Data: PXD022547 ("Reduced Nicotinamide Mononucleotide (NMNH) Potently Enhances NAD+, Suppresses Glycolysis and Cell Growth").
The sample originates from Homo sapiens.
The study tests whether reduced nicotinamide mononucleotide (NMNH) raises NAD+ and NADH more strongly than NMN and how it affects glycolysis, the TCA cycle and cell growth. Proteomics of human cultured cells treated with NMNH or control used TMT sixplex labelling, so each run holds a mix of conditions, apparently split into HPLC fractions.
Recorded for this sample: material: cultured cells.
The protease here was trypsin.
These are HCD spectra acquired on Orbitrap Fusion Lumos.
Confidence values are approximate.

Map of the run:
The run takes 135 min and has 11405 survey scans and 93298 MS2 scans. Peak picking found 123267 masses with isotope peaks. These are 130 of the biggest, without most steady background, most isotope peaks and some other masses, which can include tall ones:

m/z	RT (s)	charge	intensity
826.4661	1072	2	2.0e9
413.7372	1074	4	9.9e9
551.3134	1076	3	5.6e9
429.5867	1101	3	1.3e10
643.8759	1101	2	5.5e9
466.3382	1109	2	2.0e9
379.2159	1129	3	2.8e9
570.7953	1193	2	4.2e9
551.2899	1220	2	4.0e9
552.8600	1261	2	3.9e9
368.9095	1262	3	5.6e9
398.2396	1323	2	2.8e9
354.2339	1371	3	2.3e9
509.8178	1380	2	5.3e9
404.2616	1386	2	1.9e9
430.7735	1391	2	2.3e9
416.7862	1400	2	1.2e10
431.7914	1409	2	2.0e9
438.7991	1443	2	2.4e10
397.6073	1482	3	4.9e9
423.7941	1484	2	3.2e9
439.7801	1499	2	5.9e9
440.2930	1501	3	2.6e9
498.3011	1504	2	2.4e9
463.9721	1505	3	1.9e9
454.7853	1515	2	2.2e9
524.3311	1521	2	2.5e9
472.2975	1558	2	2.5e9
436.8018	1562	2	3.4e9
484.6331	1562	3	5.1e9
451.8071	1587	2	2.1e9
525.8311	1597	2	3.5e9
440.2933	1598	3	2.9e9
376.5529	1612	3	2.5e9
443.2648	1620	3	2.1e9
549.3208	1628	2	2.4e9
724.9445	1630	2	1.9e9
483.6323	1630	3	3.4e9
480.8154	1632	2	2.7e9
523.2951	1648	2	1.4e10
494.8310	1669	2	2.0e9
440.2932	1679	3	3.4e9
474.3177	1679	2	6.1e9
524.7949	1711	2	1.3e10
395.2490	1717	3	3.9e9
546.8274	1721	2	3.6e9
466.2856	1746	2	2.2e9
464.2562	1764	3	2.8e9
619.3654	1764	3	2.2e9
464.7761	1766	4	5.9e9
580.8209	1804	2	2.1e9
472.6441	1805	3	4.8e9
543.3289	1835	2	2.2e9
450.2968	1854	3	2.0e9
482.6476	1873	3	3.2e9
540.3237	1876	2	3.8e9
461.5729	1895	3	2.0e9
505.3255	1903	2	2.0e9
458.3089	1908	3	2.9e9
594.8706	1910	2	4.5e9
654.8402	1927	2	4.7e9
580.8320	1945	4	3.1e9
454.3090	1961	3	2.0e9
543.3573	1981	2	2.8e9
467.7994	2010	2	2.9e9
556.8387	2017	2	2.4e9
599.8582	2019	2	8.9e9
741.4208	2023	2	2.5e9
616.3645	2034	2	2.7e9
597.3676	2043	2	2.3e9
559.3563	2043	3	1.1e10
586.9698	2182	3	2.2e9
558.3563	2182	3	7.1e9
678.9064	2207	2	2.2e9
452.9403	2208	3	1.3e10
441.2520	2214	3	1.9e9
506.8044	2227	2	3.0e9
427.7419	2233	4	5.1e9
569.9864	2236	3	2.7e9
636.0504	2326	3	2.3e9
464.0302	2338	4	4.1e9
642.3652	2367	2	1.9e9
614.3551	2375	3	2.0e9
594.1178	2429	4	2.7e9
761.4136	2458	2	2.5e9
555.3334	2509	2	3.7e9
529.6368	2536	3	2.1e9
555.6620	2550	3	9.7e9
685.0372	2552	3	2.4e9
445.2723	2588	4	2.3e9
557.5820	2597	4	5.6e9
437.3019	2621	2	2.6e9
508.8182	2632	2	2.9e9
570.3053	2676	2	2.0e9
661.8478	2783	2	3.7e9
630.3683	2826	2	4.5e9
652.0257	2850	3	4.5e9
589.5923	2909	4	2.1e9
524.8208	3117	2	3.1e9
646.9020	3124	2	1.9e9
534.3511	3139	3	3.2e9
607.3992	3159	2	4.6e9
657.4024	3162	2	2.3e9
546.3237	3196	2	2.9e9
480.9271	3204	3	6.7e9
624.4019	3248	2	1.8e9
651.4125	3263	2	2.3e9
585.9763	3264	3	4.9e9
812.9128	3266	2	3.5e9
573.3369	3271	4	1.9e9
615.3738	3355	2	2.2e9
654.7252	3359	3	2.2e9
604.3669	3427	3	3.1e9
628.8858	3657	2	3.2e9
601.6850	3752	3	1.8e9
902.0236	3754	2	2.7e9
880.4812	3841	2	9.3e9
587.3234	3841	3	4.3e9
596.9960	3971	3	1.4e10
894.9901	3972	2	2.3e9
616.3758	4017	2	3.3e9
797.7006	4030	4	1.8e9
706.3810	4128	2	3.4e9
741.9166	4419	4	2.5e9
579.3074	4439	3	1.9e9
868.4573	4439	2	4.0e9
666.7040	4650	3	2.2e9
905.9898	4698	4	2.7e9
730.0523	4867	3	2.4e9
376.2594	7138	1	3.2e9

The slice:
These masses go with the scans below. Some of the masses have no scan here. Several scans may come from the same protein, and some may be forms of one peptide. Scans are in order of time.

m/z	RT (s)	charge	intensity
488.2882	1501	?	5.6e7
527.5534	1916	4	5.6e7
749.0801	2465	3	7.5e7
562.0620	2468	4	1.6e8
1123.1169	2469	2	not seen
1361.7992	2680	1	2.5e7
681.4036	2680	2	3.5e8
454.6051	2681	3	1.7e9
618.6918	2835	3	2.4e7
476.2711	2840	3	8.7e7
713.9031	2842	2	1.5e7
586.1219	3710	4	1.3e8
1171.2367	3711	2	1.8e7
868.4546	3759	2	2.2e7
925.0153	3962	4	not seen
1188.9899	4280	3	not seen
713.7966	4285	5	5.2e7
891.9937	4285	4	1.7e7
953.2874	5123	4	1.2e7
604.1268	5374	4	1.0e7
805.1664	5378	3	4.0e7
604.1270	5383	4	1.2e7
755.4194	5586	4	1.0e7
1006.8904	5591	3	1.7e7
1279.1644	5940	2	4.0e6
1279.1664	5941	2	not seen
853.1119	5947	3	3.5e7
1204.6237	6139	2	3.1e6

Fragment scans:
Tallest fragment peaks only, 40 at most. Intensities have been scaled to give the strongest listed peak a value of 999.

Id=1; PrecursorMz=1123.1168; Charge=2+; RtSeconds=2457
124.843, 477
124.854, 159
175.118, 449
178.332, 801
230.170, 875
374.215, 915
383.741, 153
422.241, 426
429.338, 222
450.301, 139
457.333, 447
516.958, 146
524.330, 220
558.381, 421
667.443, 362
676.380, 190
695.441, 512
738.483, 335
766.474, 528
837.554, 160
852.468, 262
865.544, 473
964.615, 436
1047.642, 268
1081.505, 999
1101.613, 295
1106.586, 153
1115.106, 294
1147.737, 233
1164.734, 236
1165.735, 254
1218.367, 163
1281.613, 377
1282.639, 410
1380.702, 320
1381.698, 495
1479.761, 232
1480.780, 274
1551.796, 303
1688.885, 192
Top candidate: K[+229.1629]VTHAVVTVPAYFNDAQR - 98%
Peak annotations:
y1	175.12
y3	374.22
y9	1081.51
y11	1281.61
y12	1380.70
y13	1479.76
b2	457.33
b3	558.38
b4	695.44
b5	766.47
b6	865.54
b7	964.62
b9	1164.73
b8-H2O	1047.64
a2	429.34
a4	667.44
a5	738.48
a6	837.55
intact tag	230.17
b9 13C	1165.74
y12 13C	1381.70

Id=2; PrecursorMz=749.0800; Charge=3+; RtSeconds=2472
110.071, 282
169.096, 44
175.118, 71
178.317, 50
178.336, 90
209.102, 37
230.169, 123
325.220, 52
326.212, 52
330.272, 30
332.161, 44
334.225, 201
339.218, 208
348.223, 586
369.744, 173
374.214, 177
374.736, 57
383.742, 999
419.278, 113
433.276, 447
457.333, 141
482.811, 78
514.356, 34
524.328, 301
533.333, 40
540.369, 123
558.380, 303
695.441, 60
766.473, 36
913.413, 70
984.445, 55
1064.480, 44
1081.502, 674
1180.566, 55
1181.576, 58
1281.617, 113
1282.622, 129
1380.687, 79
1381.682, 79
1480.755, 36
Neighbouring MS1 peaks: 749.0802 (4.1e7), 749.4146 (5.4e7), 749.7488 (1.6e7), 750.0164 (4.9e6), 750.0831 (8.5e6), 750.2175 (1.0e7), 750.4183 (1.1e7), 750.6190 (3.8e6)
Same neutral mass as scan 1, in a different charge state and at about the same time. A modification may sit on another residue here, which would move the fragments between the two sites. Recurring here: that scan's b3, b4, b5, y1, y3, y9, y11 and y12.
Top candidate: [+229.1629]-KVTHAVVTVPAYFNDAQR - 95%
Peak annotations:
y1	175.12
y3	374.21
y7	913.41
y8	984.45
y9	1081.50
y10	1180.57
y11	1281.62
y12	1380.69
b2	457.33
b3	558.38
b4	695.44
b4++	348.22
b5	766.47
b5++	383.74
b6++	433.28
b7++	482.81
b8++	533.33
y9-NH3	1064.48
b3-H2O	540.37
b4-H2O++	339.22
b5-H2O++	374.74
b8-H2O++	524.33
a1	330.27
int PA	169.10
int HA	209.10
int PAY	332.16
imm H	110.07
intact tag	230.17
y10 13C	1181.58
y11 13C	1282.62
y12 13C	1381.68

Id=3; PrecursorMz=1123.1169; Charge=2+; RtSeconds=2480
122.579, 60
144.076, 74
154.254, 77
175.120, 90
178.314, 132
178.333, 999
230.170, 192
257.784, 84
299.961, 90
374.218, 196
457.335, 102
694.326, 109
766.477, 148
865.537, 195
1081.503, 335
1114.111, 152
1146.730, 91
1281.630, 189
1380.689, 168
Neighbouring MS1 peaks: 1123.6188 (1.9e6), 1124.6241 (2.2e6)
Same precursor as scan 1 and at about the same time. Recurring here: that scan's b2, b5, b6, y1, y3, y9, y11 and y12.
Top candidate: K[+229.1629]VTHAVVTVPAYFNDAQR - 80% or [+229.1629]-KVTHAVVTVPAYFNDAQR - 10%
The peaks do not settle the modification site.
Peak annotations under the best match:
y1	175.12
y3	374.22
y9	1081.50
y11	1281.63
y12	1380.69
b2	457.34
b5	766.48
b6	865.54
b9-H2O	1146.73
p-H2O++	1114.11
intact tag	230.17

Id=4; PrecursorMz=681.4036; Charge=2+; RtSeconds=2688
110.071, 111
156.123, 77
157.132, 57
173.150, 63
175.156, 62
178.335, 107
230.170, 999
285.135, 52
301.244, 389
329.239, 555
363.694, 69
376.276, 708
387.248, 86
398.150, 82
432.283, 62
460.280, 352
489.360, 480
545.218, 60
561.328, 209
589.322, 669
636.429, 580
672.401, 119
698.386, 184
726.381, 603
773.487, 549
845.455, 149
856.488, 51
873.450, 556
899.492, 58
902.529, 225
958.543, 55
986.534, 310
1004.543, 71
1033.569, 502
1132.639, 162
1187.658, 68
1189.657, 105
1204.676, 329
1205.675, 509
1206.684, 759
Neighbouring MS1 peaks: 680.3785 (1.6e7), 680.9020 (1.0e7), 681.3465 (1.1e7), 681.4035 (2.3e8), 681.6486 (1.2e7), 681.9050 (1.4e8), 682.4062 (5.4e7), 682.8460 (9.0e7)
Top candidate: [+229.1629]-VMEHFIK[+229.1629] - 99%
Peak annotations:
y1	376.28
y2	489.36
y3	636.43
y4	773.49
y4++	387.25
y5	902.53
y6	1033.57
b1	329.24
b2	460.28
b3	589.32
b4	726.38
b4++	363.69
b5	873.45
b6	986.53
a1	301.24
a2	432.28
a3	561.33
a4	698.39
a5	845.46
a6	958.54
p-H2O++	672.40
int HF	285.14
int MEH	398.15
int MEHF	545.22
imm H	110.07
intact tag	230.17

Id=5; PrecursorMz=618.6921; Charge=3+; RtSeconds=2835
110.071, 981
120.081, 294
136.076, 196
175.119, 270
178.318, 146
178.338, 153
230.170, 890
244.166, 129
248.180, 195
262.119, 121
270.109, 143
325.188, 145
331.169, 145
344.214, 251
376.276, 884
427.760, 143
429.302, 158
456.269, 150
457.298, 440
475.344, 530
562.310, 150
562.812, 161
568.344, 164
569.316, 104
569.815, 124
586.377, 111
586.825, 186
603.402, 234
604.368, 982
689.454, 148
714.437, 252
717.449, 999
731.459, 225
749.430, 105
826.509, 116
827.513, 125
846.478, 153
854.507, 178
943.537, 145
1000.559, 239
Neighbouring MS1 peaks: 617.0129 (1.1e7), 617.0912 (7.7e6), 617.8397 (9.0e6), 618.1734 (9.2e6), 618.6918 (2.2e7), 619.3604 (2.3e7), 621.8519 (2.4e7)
Top candidate: [+229.1629]-NIFLHGPDQQVK[+229.1629] - 99%
Peak annotations:
y1	376.28
y2	475.34
y3	603.40
y4	731.46
y5	846.48
y6	943.54
y7	1000.56
y8++	569.32
b1	344.21
b2	457.30
b3	604.37
b4	717.45
b5	854.51
b5++	427.76
b6++	456.27
b8++	562.31
y3-NH3	586.38
y4-NH3	714.44
a2	429.30
a4	689.45
a5	826.51
int GPD	270.11
imm H	110.07
imm F	120.08
intact tag	230.17
b8++ 13C	562.81
y8++ 13C	569.82

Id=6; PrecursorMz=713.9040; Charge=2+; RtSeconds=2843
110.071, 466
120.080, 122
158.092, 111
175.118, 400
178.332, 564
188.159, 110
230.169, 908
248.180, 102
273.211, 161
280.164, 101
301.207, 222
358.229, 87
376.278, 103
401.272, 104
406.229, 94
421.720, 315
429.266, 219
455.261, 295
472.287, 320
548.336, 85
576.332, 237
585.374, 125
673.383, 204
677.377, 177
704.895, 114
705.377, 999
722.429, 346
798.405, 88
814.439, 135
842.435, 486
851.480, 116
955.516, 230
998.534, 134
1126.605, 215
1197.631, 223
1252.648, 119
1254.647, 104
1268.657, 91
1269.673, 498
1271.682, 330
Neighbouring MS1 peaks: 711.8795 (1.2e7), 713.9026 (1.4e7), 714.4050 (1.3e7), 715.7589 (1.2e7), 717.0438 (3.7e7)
Top candidate: [+229.1629]-AGAFEHLPSLR - 99%
Peak annotations:
y1	175.12
y4	472.29
y5	585.37
y6	722.43
y7	851.48
y8	998.53
y10	1126.61
b1	301.21
b2	358.23
b3	429.27
b4	576.33
b5	705.38
b6	842.44
b6++	421.72
b7	955.52
y1-NH3	158.09
y4-NH3	455.26
a1	273.21
a3	401.27
a4	548.34
a5	677.38
a6	814.44
p-H2O++	704.90
imm H	110.07
imm F	120.08
intact tag	230.17

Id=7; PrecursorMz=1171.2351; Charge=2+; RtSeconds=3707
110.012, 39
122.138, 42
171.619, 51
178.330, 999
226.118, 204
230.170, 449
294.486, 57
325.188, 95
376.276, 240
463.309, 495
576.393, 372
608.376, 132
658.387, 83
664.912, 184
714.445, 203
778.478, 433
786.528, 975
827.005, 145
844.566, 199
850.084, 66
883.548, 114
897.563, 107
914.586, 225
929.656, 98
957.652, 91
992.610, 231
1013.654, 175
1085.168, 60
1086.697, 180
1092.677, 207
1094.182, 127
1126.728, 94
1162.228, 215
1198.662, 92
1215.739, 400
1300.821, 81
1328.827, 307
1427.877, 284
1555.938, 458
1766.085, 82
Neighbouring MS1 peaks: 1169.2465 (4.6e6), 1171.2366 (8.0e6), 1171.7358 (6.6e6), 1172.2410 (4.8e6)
Top candidate: [+229.1629]-KK[+229.1629]ELEEIVQPIISK[+229.1629] - 55% or K[+229.1629]K[+229.1629]ELEEIVQPIISK[+229.1629] - 45%
The peaks do not settle the modification site.
Peak annotations under the best match:
y1	376.28
y2	463.31
y3	576.39
y5	786.53
y6	914.59
y7	1013.65
y8	1126.73
y13++	992.61
b3	844.57
b4	957.65
b5	1086.70
b6	1215.74
b7	1328.83
b7++	664.91
b8	1427.88
b8++	714.45
b9	1555.94
b9++	778.48
b10++	827.01
b11	1766.09
b11++	883.55
y6-NH3	897.56
a4	929.66
a7	1300.82
p-H2O++	1162.23
int QP	226.12
int VQP	325.19
intact tag	230.17

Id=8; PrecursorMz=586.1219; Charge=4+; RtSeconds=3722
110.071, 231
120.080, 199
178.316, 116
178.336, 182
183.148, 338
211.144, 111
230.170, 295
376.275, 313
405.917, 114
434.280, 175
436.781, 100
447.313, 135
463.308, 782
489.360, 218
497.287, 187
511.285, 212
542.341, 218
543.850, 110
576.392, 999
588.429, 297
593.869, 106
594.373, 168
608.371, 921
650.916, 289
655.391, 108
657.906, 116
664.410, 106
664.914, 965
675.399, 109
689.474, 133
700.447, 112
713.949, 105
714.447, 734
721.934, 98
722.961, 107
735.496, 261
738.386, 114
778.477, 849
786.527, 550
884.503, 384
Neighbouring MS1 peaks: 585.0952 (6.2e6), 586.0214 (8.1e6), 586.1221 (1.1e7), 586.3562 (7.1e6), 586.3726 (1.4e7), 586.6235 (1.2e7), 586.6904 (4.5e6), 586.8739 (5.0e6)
Top candidate: [+229.1629]-KK[+229.1629]ELEEIVQPIISK[+229.1629] - 80% or K[+229.1629]K[+229.1629]ELEEIVQPIISK[+229.1629] - 20%
The peaks do not settle the modification site.
Peak annotations under the best match:
y1	376.28
y2	463.31
y3	576.39
y4	689.47
y5	786.53
b5++	543.85
b6++	608.37
b6+++	405.92
b7++	664.91
b8++	714.45
b9++	778.48
int PI-CO	183.15
int PI	211.14
intact tag	230.17

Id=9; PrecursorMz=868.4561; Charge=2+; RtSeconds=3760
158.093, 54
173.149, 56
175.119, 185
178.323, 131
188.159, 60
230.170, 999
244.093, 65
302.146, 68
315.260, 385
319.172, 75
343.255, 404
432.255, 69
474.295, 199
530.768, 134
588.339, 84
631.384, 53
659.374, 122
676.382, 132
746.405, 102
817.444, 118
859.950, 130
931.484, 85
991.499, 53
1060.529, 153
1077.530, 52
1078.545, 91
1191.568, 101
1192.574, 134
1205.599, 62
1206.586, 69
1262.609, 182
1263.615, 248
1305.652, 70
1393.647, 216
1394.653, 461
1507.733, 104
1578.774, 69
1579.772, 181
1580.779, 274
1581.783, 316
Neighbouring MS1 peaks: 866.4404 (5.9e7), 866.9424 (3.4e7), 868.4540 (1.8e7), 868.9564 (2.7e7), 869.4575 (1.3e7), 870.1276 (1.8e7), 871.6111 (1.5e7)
Top candidate: [+229.1629]-IMGGASANEMLLSGR - 99%
Peak annotations:
y1	175.12
y3	319.17
y4	432.26
y6	676.38
y10	1077.53
y12	1205.60
y13	1262.61
y14	1393.65
b1	343.26
b2	474.30
b4	588.34
b5	659.37
b6	746.41
b7	817.44
b8	931.48
b9	1060.53
b10	1191.57
y1-NH3	158.09
y3-NH3	302.15
a1	315.26
a5	631.38
p-NH3++	859.95
int NE	244.09
intact tag	230.17
b10 13C	1192.57
y13 13C	1263.62

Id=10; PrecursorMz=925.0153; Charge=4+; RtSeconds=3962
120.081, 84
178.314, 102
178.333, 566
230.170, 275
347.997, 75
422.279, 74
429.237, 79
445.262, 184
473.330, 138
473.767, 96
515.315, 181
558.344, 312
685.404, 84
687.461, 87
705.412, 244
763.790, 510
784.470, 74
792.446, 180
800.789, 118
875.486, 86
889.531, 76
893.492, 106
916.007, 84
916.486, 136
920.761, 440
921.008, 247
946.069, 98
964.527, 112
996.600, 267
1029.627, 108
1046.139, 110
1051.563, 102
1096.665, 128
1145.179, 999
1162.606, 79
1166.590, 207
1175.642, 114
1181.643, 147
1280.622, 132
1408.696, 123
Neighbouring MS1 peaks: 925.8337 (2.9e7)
Top candidate: [+229.1629]-SQIFSTASDNQPTVTIK[+229.1629]VYEGERPLTK[+229.1629] - 99%
Peak annotations:
y4	687.46
y5++	422.28
y7	1029.63
y7++	515.32
y11++	889.53
y12++	946.07
y13++	996.60
y14++	1046.14
y15++	1096.67
y16++	1145.18
y16+++	763.79
b2	445.26
b3	558.34
b4	705.41
b5	792.45
b6	893.49
b7	964.53
b8	1051.56
b9	1166.59
b10	1280.62
b11	1408.70
b6-H2O	875.49
p-NH3++++	920.76
imm F	120.08
intact tag	230.17
p-NH3++++ 13C	921.01

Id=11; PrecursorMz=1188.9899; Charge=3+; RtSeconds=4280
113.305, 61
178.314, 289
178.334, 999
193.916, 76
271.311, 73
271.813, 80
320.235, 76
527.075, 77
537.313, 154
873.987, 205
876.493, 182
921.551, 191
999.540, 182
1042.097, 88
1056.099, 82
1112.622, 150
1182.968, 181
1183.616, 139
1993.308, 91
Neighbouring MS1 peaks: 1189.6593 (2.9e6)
Top candidate: [+229.1629]-VYEGERPLTK[+229.1629]DNHLLGTFDLTGIPPAPR - 60%
Peak annotations:
y5	537.31
y9	921.55
b11++	873.99
b13++	999.54
b15++	1112.62
p-H2O+++	1182.97

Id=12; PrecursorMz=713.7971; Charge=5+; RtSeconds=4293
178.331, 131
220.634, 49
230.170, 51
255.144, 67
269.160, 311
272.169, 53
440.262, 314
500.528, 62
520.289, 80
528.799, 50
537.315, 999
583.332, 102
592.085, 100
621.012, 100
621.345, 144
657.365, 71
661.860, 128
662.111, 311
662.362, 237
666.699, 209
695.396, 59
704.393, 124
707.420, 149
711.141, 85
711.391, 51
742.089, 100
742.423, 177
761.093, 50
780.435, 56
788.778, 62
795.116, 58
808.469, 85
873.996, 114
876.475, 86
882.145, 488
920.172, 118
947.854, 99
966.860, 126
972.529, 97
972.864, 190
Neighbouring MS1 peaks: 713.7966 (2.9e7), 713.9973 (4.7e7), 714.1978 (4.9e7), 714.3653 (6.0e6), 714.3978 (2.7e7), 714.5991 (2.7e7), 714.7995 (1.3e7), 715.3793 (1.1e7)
Top candidate: [+229.1629]-VYEGERPLTK[+229.1629]DNHLLGTFDLTGIPPAPR - 99%
Peak annotations:
y2	272.17
y4	440.26
y4++	220.63
y5	537.32
y5++	269.16
y7	707.42
y8	808.47
b3	621.35
b11++	874.00
b12+++	621.01
b13+++	666.70
b14+++	704.39
b15+++	742.09
b16+++	761.09
b19+++	882.15
b22+++	972.53
y2-NH3	255.14
y5-NH3	520.29
y13-H2O++	662.36
intact tag	230.17
b15+++ 13C	742.42
b22+++ 13C	972.86

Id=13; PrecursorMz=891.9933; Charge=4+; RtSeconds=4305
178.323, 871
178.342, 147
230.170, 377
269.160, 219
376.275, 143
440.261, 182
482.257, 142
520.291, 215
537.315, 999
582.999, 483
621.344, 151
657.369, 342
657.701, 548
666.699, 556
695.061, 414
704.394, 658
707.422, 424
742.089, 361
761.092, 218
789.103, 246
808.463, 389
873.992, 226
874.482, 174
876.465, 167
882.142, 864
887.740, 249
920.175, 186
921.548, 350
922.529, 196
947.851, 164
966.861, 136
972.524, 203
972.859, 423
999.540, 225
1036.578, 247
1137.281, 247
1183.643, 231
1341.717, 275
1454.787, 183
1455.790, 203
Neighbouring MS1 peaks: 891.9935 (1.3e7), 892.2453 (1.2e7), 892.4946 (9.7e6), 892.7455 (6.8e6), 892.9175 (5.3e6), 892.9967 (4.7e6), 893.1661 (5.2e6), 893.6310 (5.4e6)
Same neutral mass as scan 12, in a different charge state and at about the same time. The peaks in common include that scan's b16+++, b19+++, b22+++, y4, y5, y5++, y7 and y8.
Top candidate: [+229.1629]-VYEGERPLTK[+229.1629]DNHLLGTFDLTGIPPAPR - 99%
Peak annotations:
y4	440.26
y5	537.32
y5++	269.16
y7	707.42
y8	808.46
y9	921.55
y10	1036.58
y11	1183.64
y13	1341.72
y14	1454.79
b3	621.34
b6++	482.26
b11++	873.99
b11+++	583.00
b13++	999.54
b13+++	666.70
b14+++	704.39
b15+++	742.09
b16+++	761.09
b19+++	882.14
b22+++	972.52
y5-NH3	520.29
p-NH3++++	887.74
intact tag	230.17
b22+++ 13C	972.86
y14 13C	1455.79

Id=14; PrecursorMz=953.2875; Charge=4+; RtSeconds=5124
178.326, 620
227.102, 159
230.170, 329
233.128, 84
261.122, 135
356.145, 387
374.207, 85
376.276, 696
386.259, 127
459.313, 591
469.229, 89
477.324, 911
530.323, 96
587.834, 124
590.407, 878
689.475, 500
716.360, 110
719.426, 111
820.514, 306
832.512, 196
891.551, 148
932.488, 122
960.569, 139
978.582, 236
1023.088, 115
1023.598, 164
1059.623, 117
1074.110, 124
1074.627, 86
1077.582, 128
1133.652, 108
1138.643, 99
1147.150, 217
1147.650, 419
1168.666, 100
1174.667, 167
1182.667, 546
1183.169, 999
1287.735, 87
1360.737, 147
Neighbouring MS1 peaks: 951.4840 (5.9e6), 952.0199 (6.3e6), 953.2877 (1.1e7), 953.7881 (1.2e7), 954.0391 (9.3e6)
Top candidate: TK[+229.1629]PYIQVDIGGGQTK[+229.1629]TFAPEEISAMVLTK[+229.1629] - 99%
Peak annotations:
y1	376.28
y2	477.32
y3	590.41
y4	689.48
y5	820.51
y6	891.55
y7	978.58
b2	459.31
b4	719.43
b5	832.51
b6	960.57
b7++	530.32
b8	1174.67
b8++	587.83
b15++	1023.09
b17++	1147.15
b18++	1182.67
b17-NH3++	1138.64
int PE	227.10
int PY-CO	233.13
int PY	261.12
int PEE	356.15
int PYI	374.21
int PEEI	469.23
int PYIQVD	716.36
intact tag	230.17
b15++ 13C	1023.60
b17++ 13C	1147.65
b18++ 13C	1183.17

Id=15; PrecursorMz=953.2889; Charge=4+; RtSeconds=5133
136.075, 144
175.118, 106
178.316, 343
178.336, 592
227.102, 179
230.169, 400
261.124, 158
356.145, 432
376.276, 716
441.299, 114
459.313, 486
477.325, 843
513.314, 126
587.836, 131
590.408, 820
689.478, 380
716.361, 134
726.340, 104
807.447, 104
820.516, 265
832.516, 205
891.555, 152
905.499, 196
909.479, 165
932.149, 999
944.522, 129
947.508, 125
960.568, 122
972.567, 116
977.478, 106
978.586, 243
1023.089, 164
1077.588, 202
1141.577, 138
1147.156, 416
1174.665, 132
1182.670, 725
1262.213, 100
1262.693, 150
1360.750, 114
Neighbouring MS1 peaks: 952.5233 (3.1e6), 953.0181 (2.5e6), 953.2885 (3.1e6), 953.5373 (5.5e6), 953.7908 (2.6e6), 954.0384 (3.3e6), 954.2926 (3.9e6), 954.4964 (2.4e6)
The same precursor as scan 14 and at about the same time. Recurring here: that scan's b18++, y1, y2, y3, y4, y5, y6 and y7.
Top candidate: TK[+229.1629]PYIQVDIGGGQTK[+229.1629]TFAPEEISAMVLTK[+229.1629] - 99%
Peak annotations:
y1	376.28
y2	477.33
y3	590.41
y4	689.48
y5	820.52
y6	891.56
y7	978.59
y20++	1262.21
b2	459.31
b5	832.52
b6	960.57
b8	1174.67
b8++	587.84
b15++	1023.09
b17++	1147.16
b18++	1182.67
b2-H2O	441.30
int PE	227.10
int PY	261.12
int PEE	356.15
int PYIQVD	716.36
imm Y	136.08
intact tag	230.17

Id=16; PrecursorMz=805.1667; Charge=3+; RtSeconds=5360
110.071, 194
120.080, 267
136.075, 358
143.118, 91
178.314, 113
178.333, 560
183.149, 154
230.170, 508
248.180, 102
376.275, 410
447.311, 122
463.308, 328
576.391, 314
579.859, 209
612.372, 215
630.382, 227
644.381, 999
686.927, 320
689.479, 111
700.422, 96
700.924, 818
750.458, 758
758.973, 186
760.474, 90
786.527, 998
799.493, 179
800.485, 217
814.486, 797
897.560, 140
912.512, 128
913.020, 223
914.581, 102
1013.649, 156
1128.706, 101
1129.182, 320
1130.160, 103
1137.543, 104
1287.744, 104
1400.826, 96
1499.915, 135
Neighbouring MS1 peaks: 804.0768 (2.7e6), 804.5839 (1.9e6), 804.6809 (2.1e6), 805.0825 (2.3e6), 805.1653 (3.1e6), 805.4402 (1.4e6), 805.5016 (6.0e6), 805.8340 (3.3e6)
Top candidate: [+229.1629]-K[+72.0211]K[+229.1629]ELEEIVQPIISK[+229.1629] - 70%
Peak annotations:
y1	376.28
y2	463.31
y3	576.39
y4	689.48
y5	786.53
y6	914.58
y7	1013.65
b5++	579.86
b6	1287.74
b6++	644.38
b7	1400.83
b7++	700.92
b8	1499.92
b8++	750.46
b9++	814.49
y6-NH3	897.56
p-NH3+++	799.49
intact tag	230.17

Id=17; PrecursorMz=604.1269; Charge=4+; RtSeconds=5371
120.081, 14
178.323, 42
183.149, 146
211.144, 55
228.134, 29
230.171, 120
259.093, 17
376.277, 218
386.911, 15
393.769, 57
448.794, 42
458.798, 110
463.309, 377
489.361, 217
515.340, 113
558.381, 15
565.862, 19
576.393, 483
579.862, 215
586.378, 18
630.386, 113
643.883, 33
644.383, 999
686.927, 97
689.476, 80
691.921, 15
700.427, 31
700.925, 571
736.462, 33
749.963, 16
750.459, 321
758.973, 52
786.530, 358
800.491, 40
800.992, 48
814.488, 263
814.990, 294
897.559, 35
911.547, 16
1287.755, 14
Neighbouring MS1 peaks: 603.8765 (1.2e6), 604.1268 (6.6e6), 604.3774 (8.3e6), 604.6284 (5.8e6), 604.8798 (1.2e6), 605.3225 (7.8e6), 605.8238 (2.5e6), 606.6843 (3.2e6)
Top candidate: [+229.1629]-K[+72.0211]K[+229.1629]ELEEIVQPIISK[+229.1629] - 60%
Peak annotations:
y1	376.28
y2	463.31
y3	576.39
y4	689.48
y5	786.53
y5++	393.77
b3++	458.80
b4++	515.34
b5++	579.86
b5+++	386.91
b6	1287.76
b6++	644.38
b7++	700.93
b8++	750.46
b9++	814.49
y3-H2O	558.38
y6-NH3	897.56
y6-H2O++	448.79
b7-H2O++	691.92
int PI-CO	183.15
int PI	211.14
int VQ	228.13
int EE	259.09
intact tag	230.17
b9++ 13C	814.99

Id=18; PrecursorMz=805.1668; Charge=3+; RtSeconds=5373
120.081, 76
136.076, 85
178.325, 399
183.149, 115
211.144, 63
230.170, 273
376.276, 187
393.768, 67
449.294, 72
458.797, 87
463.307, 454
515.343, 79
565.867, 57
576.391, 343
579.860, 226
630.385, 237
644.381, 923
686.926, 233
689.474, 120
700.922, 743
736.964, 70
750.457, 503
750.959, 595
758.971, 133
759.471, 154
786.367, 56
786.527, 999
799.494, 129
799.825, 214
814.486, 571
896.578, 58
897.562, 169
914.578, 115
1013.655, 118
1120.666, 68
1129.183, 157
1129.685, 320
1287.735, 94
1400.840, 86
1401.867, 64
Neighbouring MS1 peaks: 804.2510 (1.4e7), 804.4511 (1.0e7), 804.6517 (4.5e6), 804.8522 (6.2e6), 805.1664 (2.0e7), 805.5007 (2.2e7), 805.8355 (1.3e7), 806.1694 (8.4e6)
Top candidate: [+229.1629]-K[+72.0211]K[+229.1629]ELEEIVQPIISK[+229.1629] - 70%
Peak annotations:
y1	376.28
y2	463.31
y3	576.39
y4	689.47
y5	786.53
y5++	393.77
y6	914.58
y7	1013.66
b3++	458.80
b4++	515.34
b5++	579.86
b6++	644.38
b7	1400.84
b7++	700.92
b8++	750.46
b9++	814.49
y6-H2O	896.58
y6-NH3	897.56
p-NH3+++	799.49
int PI-CO	183.15
int PI	211.14
intact tag	230.17
b8++ 13C	750.96
p-NH3+++ 13C	799.83

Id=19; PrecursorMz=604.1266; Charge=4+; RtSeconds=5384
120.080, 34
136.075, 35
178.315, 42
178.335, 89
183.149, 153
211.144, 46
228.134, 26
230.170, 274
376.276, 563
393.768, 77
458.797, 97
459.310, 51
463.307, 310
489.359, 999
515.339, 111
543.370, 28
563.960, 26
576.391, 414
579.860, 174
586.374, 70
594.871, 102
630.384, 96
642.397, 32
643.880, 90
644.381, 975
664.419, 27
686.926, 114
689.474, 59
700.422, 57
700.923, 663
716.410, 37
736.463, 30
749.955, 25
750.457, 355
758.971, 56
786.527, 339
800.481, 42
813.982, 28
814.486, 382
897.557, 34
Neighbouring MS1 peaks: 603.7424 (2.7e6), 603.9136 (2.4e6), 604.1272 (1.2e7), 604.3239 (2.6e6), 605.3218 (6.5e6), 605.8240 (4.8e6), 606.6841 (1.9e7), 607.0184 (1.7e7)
Top candidate: [+229.1629]-K[+72.0211]K[+229.1629]ELEEIVQPIISK[+229.1629] - 60%
Peak annotations:
y1	376.28
y2	463.31
y3	576.39
y4	689.47
y5	786.53
y5++	393.77
y12++	813.98
b3++	458.80
b4++	515.34
b5++	579.86
b6++	644.38
b7++	700.92
b8++	750.46
b9++	814.49
y6-NH3	897.56
int PI-CO	183.15
int PI	211.14
int VQ	228.13
intact tag	230.17

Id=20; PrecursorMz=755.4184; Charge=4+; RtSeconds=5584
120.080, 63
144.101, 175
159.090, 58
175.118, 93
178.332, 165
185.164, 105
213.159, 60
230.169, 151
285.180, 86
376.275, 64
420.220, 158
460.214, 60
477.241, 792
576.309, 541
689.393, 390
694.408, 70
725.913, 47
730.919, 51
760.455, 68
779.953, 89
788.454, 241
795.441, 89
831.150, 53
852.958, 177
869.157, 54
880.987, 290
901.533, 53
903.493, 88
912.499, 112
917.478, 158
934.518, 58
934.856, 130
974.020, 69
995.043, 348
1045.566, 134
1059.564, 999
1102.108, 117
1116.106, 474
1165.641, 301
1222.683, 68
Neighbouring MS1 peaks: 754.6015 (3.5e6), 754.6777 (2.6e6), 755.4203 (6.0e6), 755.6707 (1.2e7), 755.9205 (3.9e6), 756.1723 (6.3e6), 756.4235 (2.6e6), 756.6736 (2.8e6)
Top candidate: [+229.1629]-VLEDSDLK[+72.0211]K[+229.1629]SDIDEIVLVGGSTR - 25%
Peak annotations:
y1	175.12
y4	420.22
y5	477.24
y6	576.31
y7	689.39
y8	788.45
b9++	779.95
b11++	880.99
b13++	995.04
b14++	1059.56
b15++	1116.11
b16++	1165.64
y5-NH3	460.21
int IV-CO	185.16
int IV	213.16
intact tag	230.17

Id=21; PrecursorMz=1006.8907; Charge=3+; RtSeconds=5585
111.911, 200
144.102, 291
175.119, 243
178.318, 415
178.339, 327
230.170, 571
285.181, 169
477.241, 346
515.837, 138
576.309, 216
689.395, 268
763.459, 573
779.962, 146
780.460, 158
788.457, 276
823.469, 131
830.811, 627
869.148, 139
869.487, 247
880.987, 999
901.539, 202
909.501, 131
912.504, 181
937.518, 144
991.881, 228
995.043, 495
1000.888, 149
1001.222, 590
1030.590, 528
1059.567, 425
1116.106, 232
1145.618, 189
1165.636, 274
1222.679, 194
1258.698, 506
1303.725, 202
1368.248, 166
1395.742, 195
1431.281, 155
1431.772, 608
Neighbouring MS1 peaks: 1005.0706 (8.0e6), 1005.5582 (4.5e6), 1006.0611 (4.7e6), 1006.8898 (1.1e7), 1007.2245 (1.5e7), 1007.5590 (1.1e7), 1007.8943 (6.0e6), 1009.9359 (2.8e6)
Top candidate: [+229.1629]-VLEDSDLK[+72.0211]K[+229.1629]SDIDEIVLVGGSTR - 30%
Peak annotations:
y1	175.12
y5	477.24
y6	576.31
y7	689.40
y8	788.46
y9	901.54
y10	1030.59
y11	1145.62
y12	1258.70
y15++	909.50
b9++	779.96
b10++	823.47
b11++	880.99
b12++	937.52
b13++	995.04
b14++	1059.57
b15++	1116.11
b16++	1165.64
p-H2O+++	1000.89
p-NH3+++	1001.22
intact tag	230.17
b9++ 13C	780.46

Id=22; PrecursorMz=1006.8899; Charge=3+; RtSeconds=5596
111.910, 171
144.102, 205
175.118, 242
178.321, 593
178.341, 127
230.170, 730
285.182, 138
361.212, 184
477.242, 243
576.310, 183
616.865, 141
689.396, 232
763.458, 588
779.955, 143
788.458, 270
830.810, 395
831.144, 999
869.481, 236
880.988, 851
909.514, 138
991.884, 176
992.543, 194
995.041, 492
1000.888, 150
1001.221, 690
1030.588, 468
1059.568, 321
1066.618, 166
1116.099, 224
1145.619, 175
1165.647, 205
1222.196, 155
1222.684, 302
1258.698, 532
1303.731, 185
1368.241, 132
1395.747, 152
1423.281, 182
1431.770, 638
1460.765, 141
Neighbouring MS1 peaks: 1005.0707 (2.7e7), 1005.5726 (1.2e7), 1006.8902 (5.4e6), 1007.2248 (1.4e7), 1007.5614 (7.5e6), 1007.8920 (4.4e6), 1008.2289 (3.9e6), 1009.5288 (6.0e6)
Top candidate: [+229.1629]-VLEDSDLK[+72.0211]K[+229.1629]SDIDEIVLVGGSTR - 40%
Peak annotations:
y1	175.12
y5	477.24
y6	576.31
y7	689.40
y8	788.46
y10	1030.59
y11	1145.62
y12	1258.70
y14	1460.77
y15++	909.51
b9++	779.96
b11++	880.99
b13++	995.04
b14++	1059.57
b15++	1116.10
b16++	1165.65
b17++	1222.20
p-H2O+++	1000.89
p-NH3+++	1001.22
intact tag	230.17

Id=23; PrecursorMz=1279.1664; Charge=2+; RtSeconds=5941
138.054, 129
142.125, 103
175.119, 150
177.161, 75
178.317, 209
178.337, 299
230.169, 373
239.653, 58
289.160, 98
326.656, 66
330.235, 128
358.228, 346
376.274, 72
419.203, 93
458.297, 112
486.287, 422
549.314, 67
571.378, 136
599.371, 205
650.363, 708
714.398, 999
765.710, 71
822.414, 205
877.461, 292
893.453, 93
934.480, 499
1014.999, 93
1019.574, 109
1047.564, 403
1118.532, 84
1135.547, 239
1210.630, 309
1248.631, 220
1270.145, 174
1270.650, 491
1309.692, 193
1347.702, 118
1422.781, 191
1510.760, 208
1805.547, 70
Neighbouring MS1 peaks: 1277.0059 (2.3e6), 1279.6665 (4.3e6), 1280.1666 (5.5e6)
Top candidate: [+229.1629]-QQLDYGIYVINQAGDTIFNR - 99%
Peak annotations:
y1	175.12
y2	289.16
y4	549.31
y5	650.36
y7	822.41
y8	893.45
y10	1135.55
y11	1248.63
y12	1347.70
y13	1510.76
b1	358.23
b2	486.29
b3	599.37
b4	714.40
b5	877.46
b6	934.48
b7	1047.56
b8	1210.63
b9	1309.69
b10	1422.78
y3-NH3	419.20
y10-NH3	1118.53
a1	330.24
a2	458.30
a3	571.38
a7	1019.57
p-NH3++	1270.65
intact tag	230.17

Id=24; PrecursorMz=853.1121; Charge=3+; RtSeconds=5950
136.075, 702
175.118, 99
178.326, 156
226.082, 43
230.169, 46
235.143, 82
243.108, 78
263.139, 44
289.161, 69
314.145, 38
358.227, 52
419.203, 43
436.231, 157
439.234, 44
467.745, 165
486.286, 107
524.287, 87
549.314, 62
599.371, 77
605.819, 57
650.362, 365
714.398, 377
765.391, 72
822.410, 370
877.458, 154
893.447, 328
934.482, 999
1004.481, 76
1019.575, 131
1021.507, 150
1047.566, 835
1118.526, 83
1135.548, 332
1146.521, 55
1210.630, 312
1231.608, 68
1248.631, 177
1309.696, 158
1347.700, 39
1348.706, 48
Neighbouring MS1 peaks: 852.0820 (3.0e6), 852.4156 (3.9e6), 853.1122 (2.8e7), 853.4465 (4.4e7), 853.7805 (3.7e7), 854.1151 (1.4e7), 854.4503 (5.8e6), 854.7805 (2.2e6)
The same neutral mass as scan 23, in a different charge state and at about the same time. Shared peaks include scan 23's y2, y4, y5, y7, y8, y10, y11 and y12.
Top candidate: [+229.1629]-QQLDYGIYVINQAGDTIFNR - 99%
Peak annotations:
y1	175.12
y2	289.16
y3	436.23
y4	549.31
y5	650.36
y6	765.39
y7	822.41
y8	893.45
y9	1021.51
y10	1135.55
y11	1248.63
y12	1347.70
b1	358.23
b2	486.29
b3	599.37
b4	714.40
b5	877.46
b6	934.48
b7	1047.57
b8	1210.63
b9	1309.70
y3-NH3	419.20
y9-NH3	1004.48
y10-NH3	1118.53
y11-NH3	1231.61
a7	1019.58
int YV-CO	235.14
int NQ	243.11
int YV	263.14
int NQA	314.15
imm Y	136.08
intact tag	230.17
y12 13C	1348.71

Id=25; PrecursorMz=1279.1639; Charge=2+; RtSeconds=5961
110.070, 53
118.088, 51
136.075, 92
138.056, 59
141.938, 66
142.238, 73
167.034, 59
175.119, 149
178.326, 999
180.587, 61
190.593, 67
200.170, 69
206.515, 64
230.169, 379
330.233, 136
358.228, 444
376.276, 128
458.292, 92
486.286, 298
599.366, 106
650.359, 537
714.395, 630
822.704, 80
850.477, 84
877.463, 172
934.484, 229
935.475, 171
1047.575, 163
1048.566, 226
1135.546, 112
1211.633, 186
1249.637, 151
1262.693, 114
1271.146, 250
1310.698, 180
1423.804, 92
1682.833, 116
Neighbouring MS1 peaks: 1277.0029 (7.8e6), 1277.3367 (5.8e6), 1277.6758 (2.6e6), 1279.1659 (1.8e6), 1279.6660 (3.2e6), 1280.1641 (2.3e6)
Same neutral mass as scan 24, at another charge and at about the same time. Recurring here: scan 24's b3, b4, b5, b6, b7, y1, y5 and y10.
Top candidate: [+229.1629]-QQLDYGIYVINQAGDTIFNR - 99%
Peak annotations:
y1	175.12
y5	650.36
y10	1135.55
b1	358.23
b2	486.29
b3	599.37
b4	714.40
b5	877.46
b6	934.48
b7	1047.58
a1	330.23
a2	458.29
imm Y	136.08
intact tag	230.17

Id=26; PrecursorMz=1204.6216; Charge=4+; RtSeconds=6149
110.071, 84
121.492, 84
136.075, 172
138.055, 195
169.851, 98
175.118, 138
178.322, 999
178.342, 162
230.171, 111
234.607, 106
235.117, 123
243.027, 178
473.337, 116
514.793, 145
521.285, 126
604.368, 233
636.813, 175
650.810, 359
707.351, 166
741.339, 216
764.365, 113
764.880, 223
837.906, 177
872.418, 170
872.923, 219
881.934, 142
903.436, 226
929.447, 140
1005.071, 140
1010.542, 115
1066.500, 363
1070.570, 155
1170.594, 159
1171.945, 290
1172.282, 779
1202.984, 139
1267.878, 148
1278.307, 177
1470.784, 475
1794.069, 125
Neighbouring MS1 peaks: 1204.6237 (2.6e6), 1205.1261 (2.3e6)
Top candidate: not identified

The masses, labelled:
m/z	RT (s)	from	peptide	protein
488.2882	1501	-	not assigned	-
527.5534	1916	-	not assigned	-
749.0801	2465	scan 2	[+229.1629]-KVTHAVVTVPAYFNDAQR	HSPA5
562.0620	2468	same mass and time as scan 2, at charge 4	[+229.1629]-KVTHAVVTVPAYFNDAQR	HSPA5
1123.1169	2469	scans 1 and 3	K[+229.1629]VTHAVVTVPAYFNDAQR	HSPA5
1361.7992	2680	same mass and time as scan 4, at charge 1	[+229.1629]-VMEHFIK[+229.1629]	HSPA5
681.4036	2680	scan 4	[+229.1629]-VMEHFIK[+229.1629]	HSPA5
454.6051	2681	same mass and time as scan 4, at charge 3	[+229.1629]-VMEHFIK[+229.1629]	HSPA5
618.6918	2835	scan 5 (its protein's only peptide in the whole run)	[+229.1629]-NIFLHGPDQQVK[+229.1629]	EIF2AK1 (rests on one peptide)
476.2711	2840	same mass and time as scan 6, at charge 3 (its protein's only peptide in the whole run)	[+229.1629]-AGAFEHLPSLR	TPBG (rests on one peptide)
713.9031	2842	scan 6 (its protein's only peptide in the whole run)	[+229.1629]-AGAFEHLPSLR	TPBG (rests on one peptide)
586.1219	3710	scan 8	[+229.1629]-KK[+229.1629]ELEEIVQPIISK[+229.1629] (site uncertain)	HSPA5
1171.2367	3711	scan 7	[+229.1629]-KK[+229.1629]ELEEIVQPIISK[+229.1629] (site uncertain)	HSPA5
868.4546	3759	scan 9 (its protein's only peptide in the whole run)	[+229.1629]-IMGGASANEMLLSGR	CDYL (rests on one peptide)
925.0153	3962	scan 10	[+229.1629]-SQIFSTASDNQPTVTIK[+229.1629]VYEGERPLTK[+229.1629]	HSPA5
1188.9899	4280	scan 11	[+229.1629]-VYEGERPLTK[+229.1629]DNHLLGTFDLTGIPPAPR (uncertain)	HSPA5, if the peptide is right
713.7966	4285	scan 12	[+229.1629]-VYEGERPLTK[+229.1629]DNHLLGTFDLTGIPPAPR	HSPA5
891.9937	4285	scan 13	[+229.1629]-VYEGERPLTK[+229.1629]DNHLLGTFDLTGIPPAPR	HSPA5
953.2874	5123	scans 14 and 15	TK[+229.1629]PYIQVDIGGGQTK[+229.1629]TFAPEEISAMVLTK[+229.1629]	HSPA5
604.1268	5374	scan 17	[+229.1629]-K[+72.0211]K[+229.1629]ELEEIVQPIISK[+229.1629] (uncertain)	HSPA5, if the peptide is right
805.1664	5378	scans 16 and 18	[+229.1629]-K[+72.0211]K[+229.1629]ELEEIVQPIISK[+229.1629] (uncertain)	HSPA5, if the peptide is right
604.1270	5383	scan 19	[+229.1629]-K[+72.0211]K[+229.1629]ELEEIVQPIISK[+229.1629] (uncertain)	HSPA5, if the peptide is right
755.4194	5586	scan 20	[+229.1629]-VLEDSDLK[+72.0211]K[+229.1629]SDIDEIVLVGGSTR (only a guess)	HSPA5, if the peptide is right
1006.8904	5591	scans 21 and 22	[+229.1629]-VLEDSDLK[+72.0211]K[+229.1629]SDIDEIVLVGGSTR (only a guess)	HSPA5, if the peptide is right
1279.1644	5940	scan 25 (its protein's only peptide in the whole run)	[+229.1629]-QQLDYGIYVINQAGDTIFNR	B4GALT1 (rests on one peptide)
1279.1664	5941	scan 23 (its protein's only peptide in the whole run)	[+229.1629]-QQLDYGIYVINQAGDTIFNR	B4GALT1 (rests on one peptide)
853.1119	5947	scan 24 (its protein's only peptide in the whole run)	[+229.1629]-QQLDYGIYVINQAGDTIFNR	B4GALT1 (rests on one peptide)
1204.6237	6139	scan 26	not assigned	-

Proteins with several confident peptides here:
- Scans 1, 2, 3, 4, 7, 8, 10, 12, 13, 14 and 15: 6 peptides of Endoplasmic reticulum chaperone BiP (HSPA5, P11021). These scans cover residues 124-152, 164-181, 262-268, 448-492 and 620-633 of its 654 residues. Scans 11, 16, 17, 18, 19, 20, 21 and 22 may belong here too.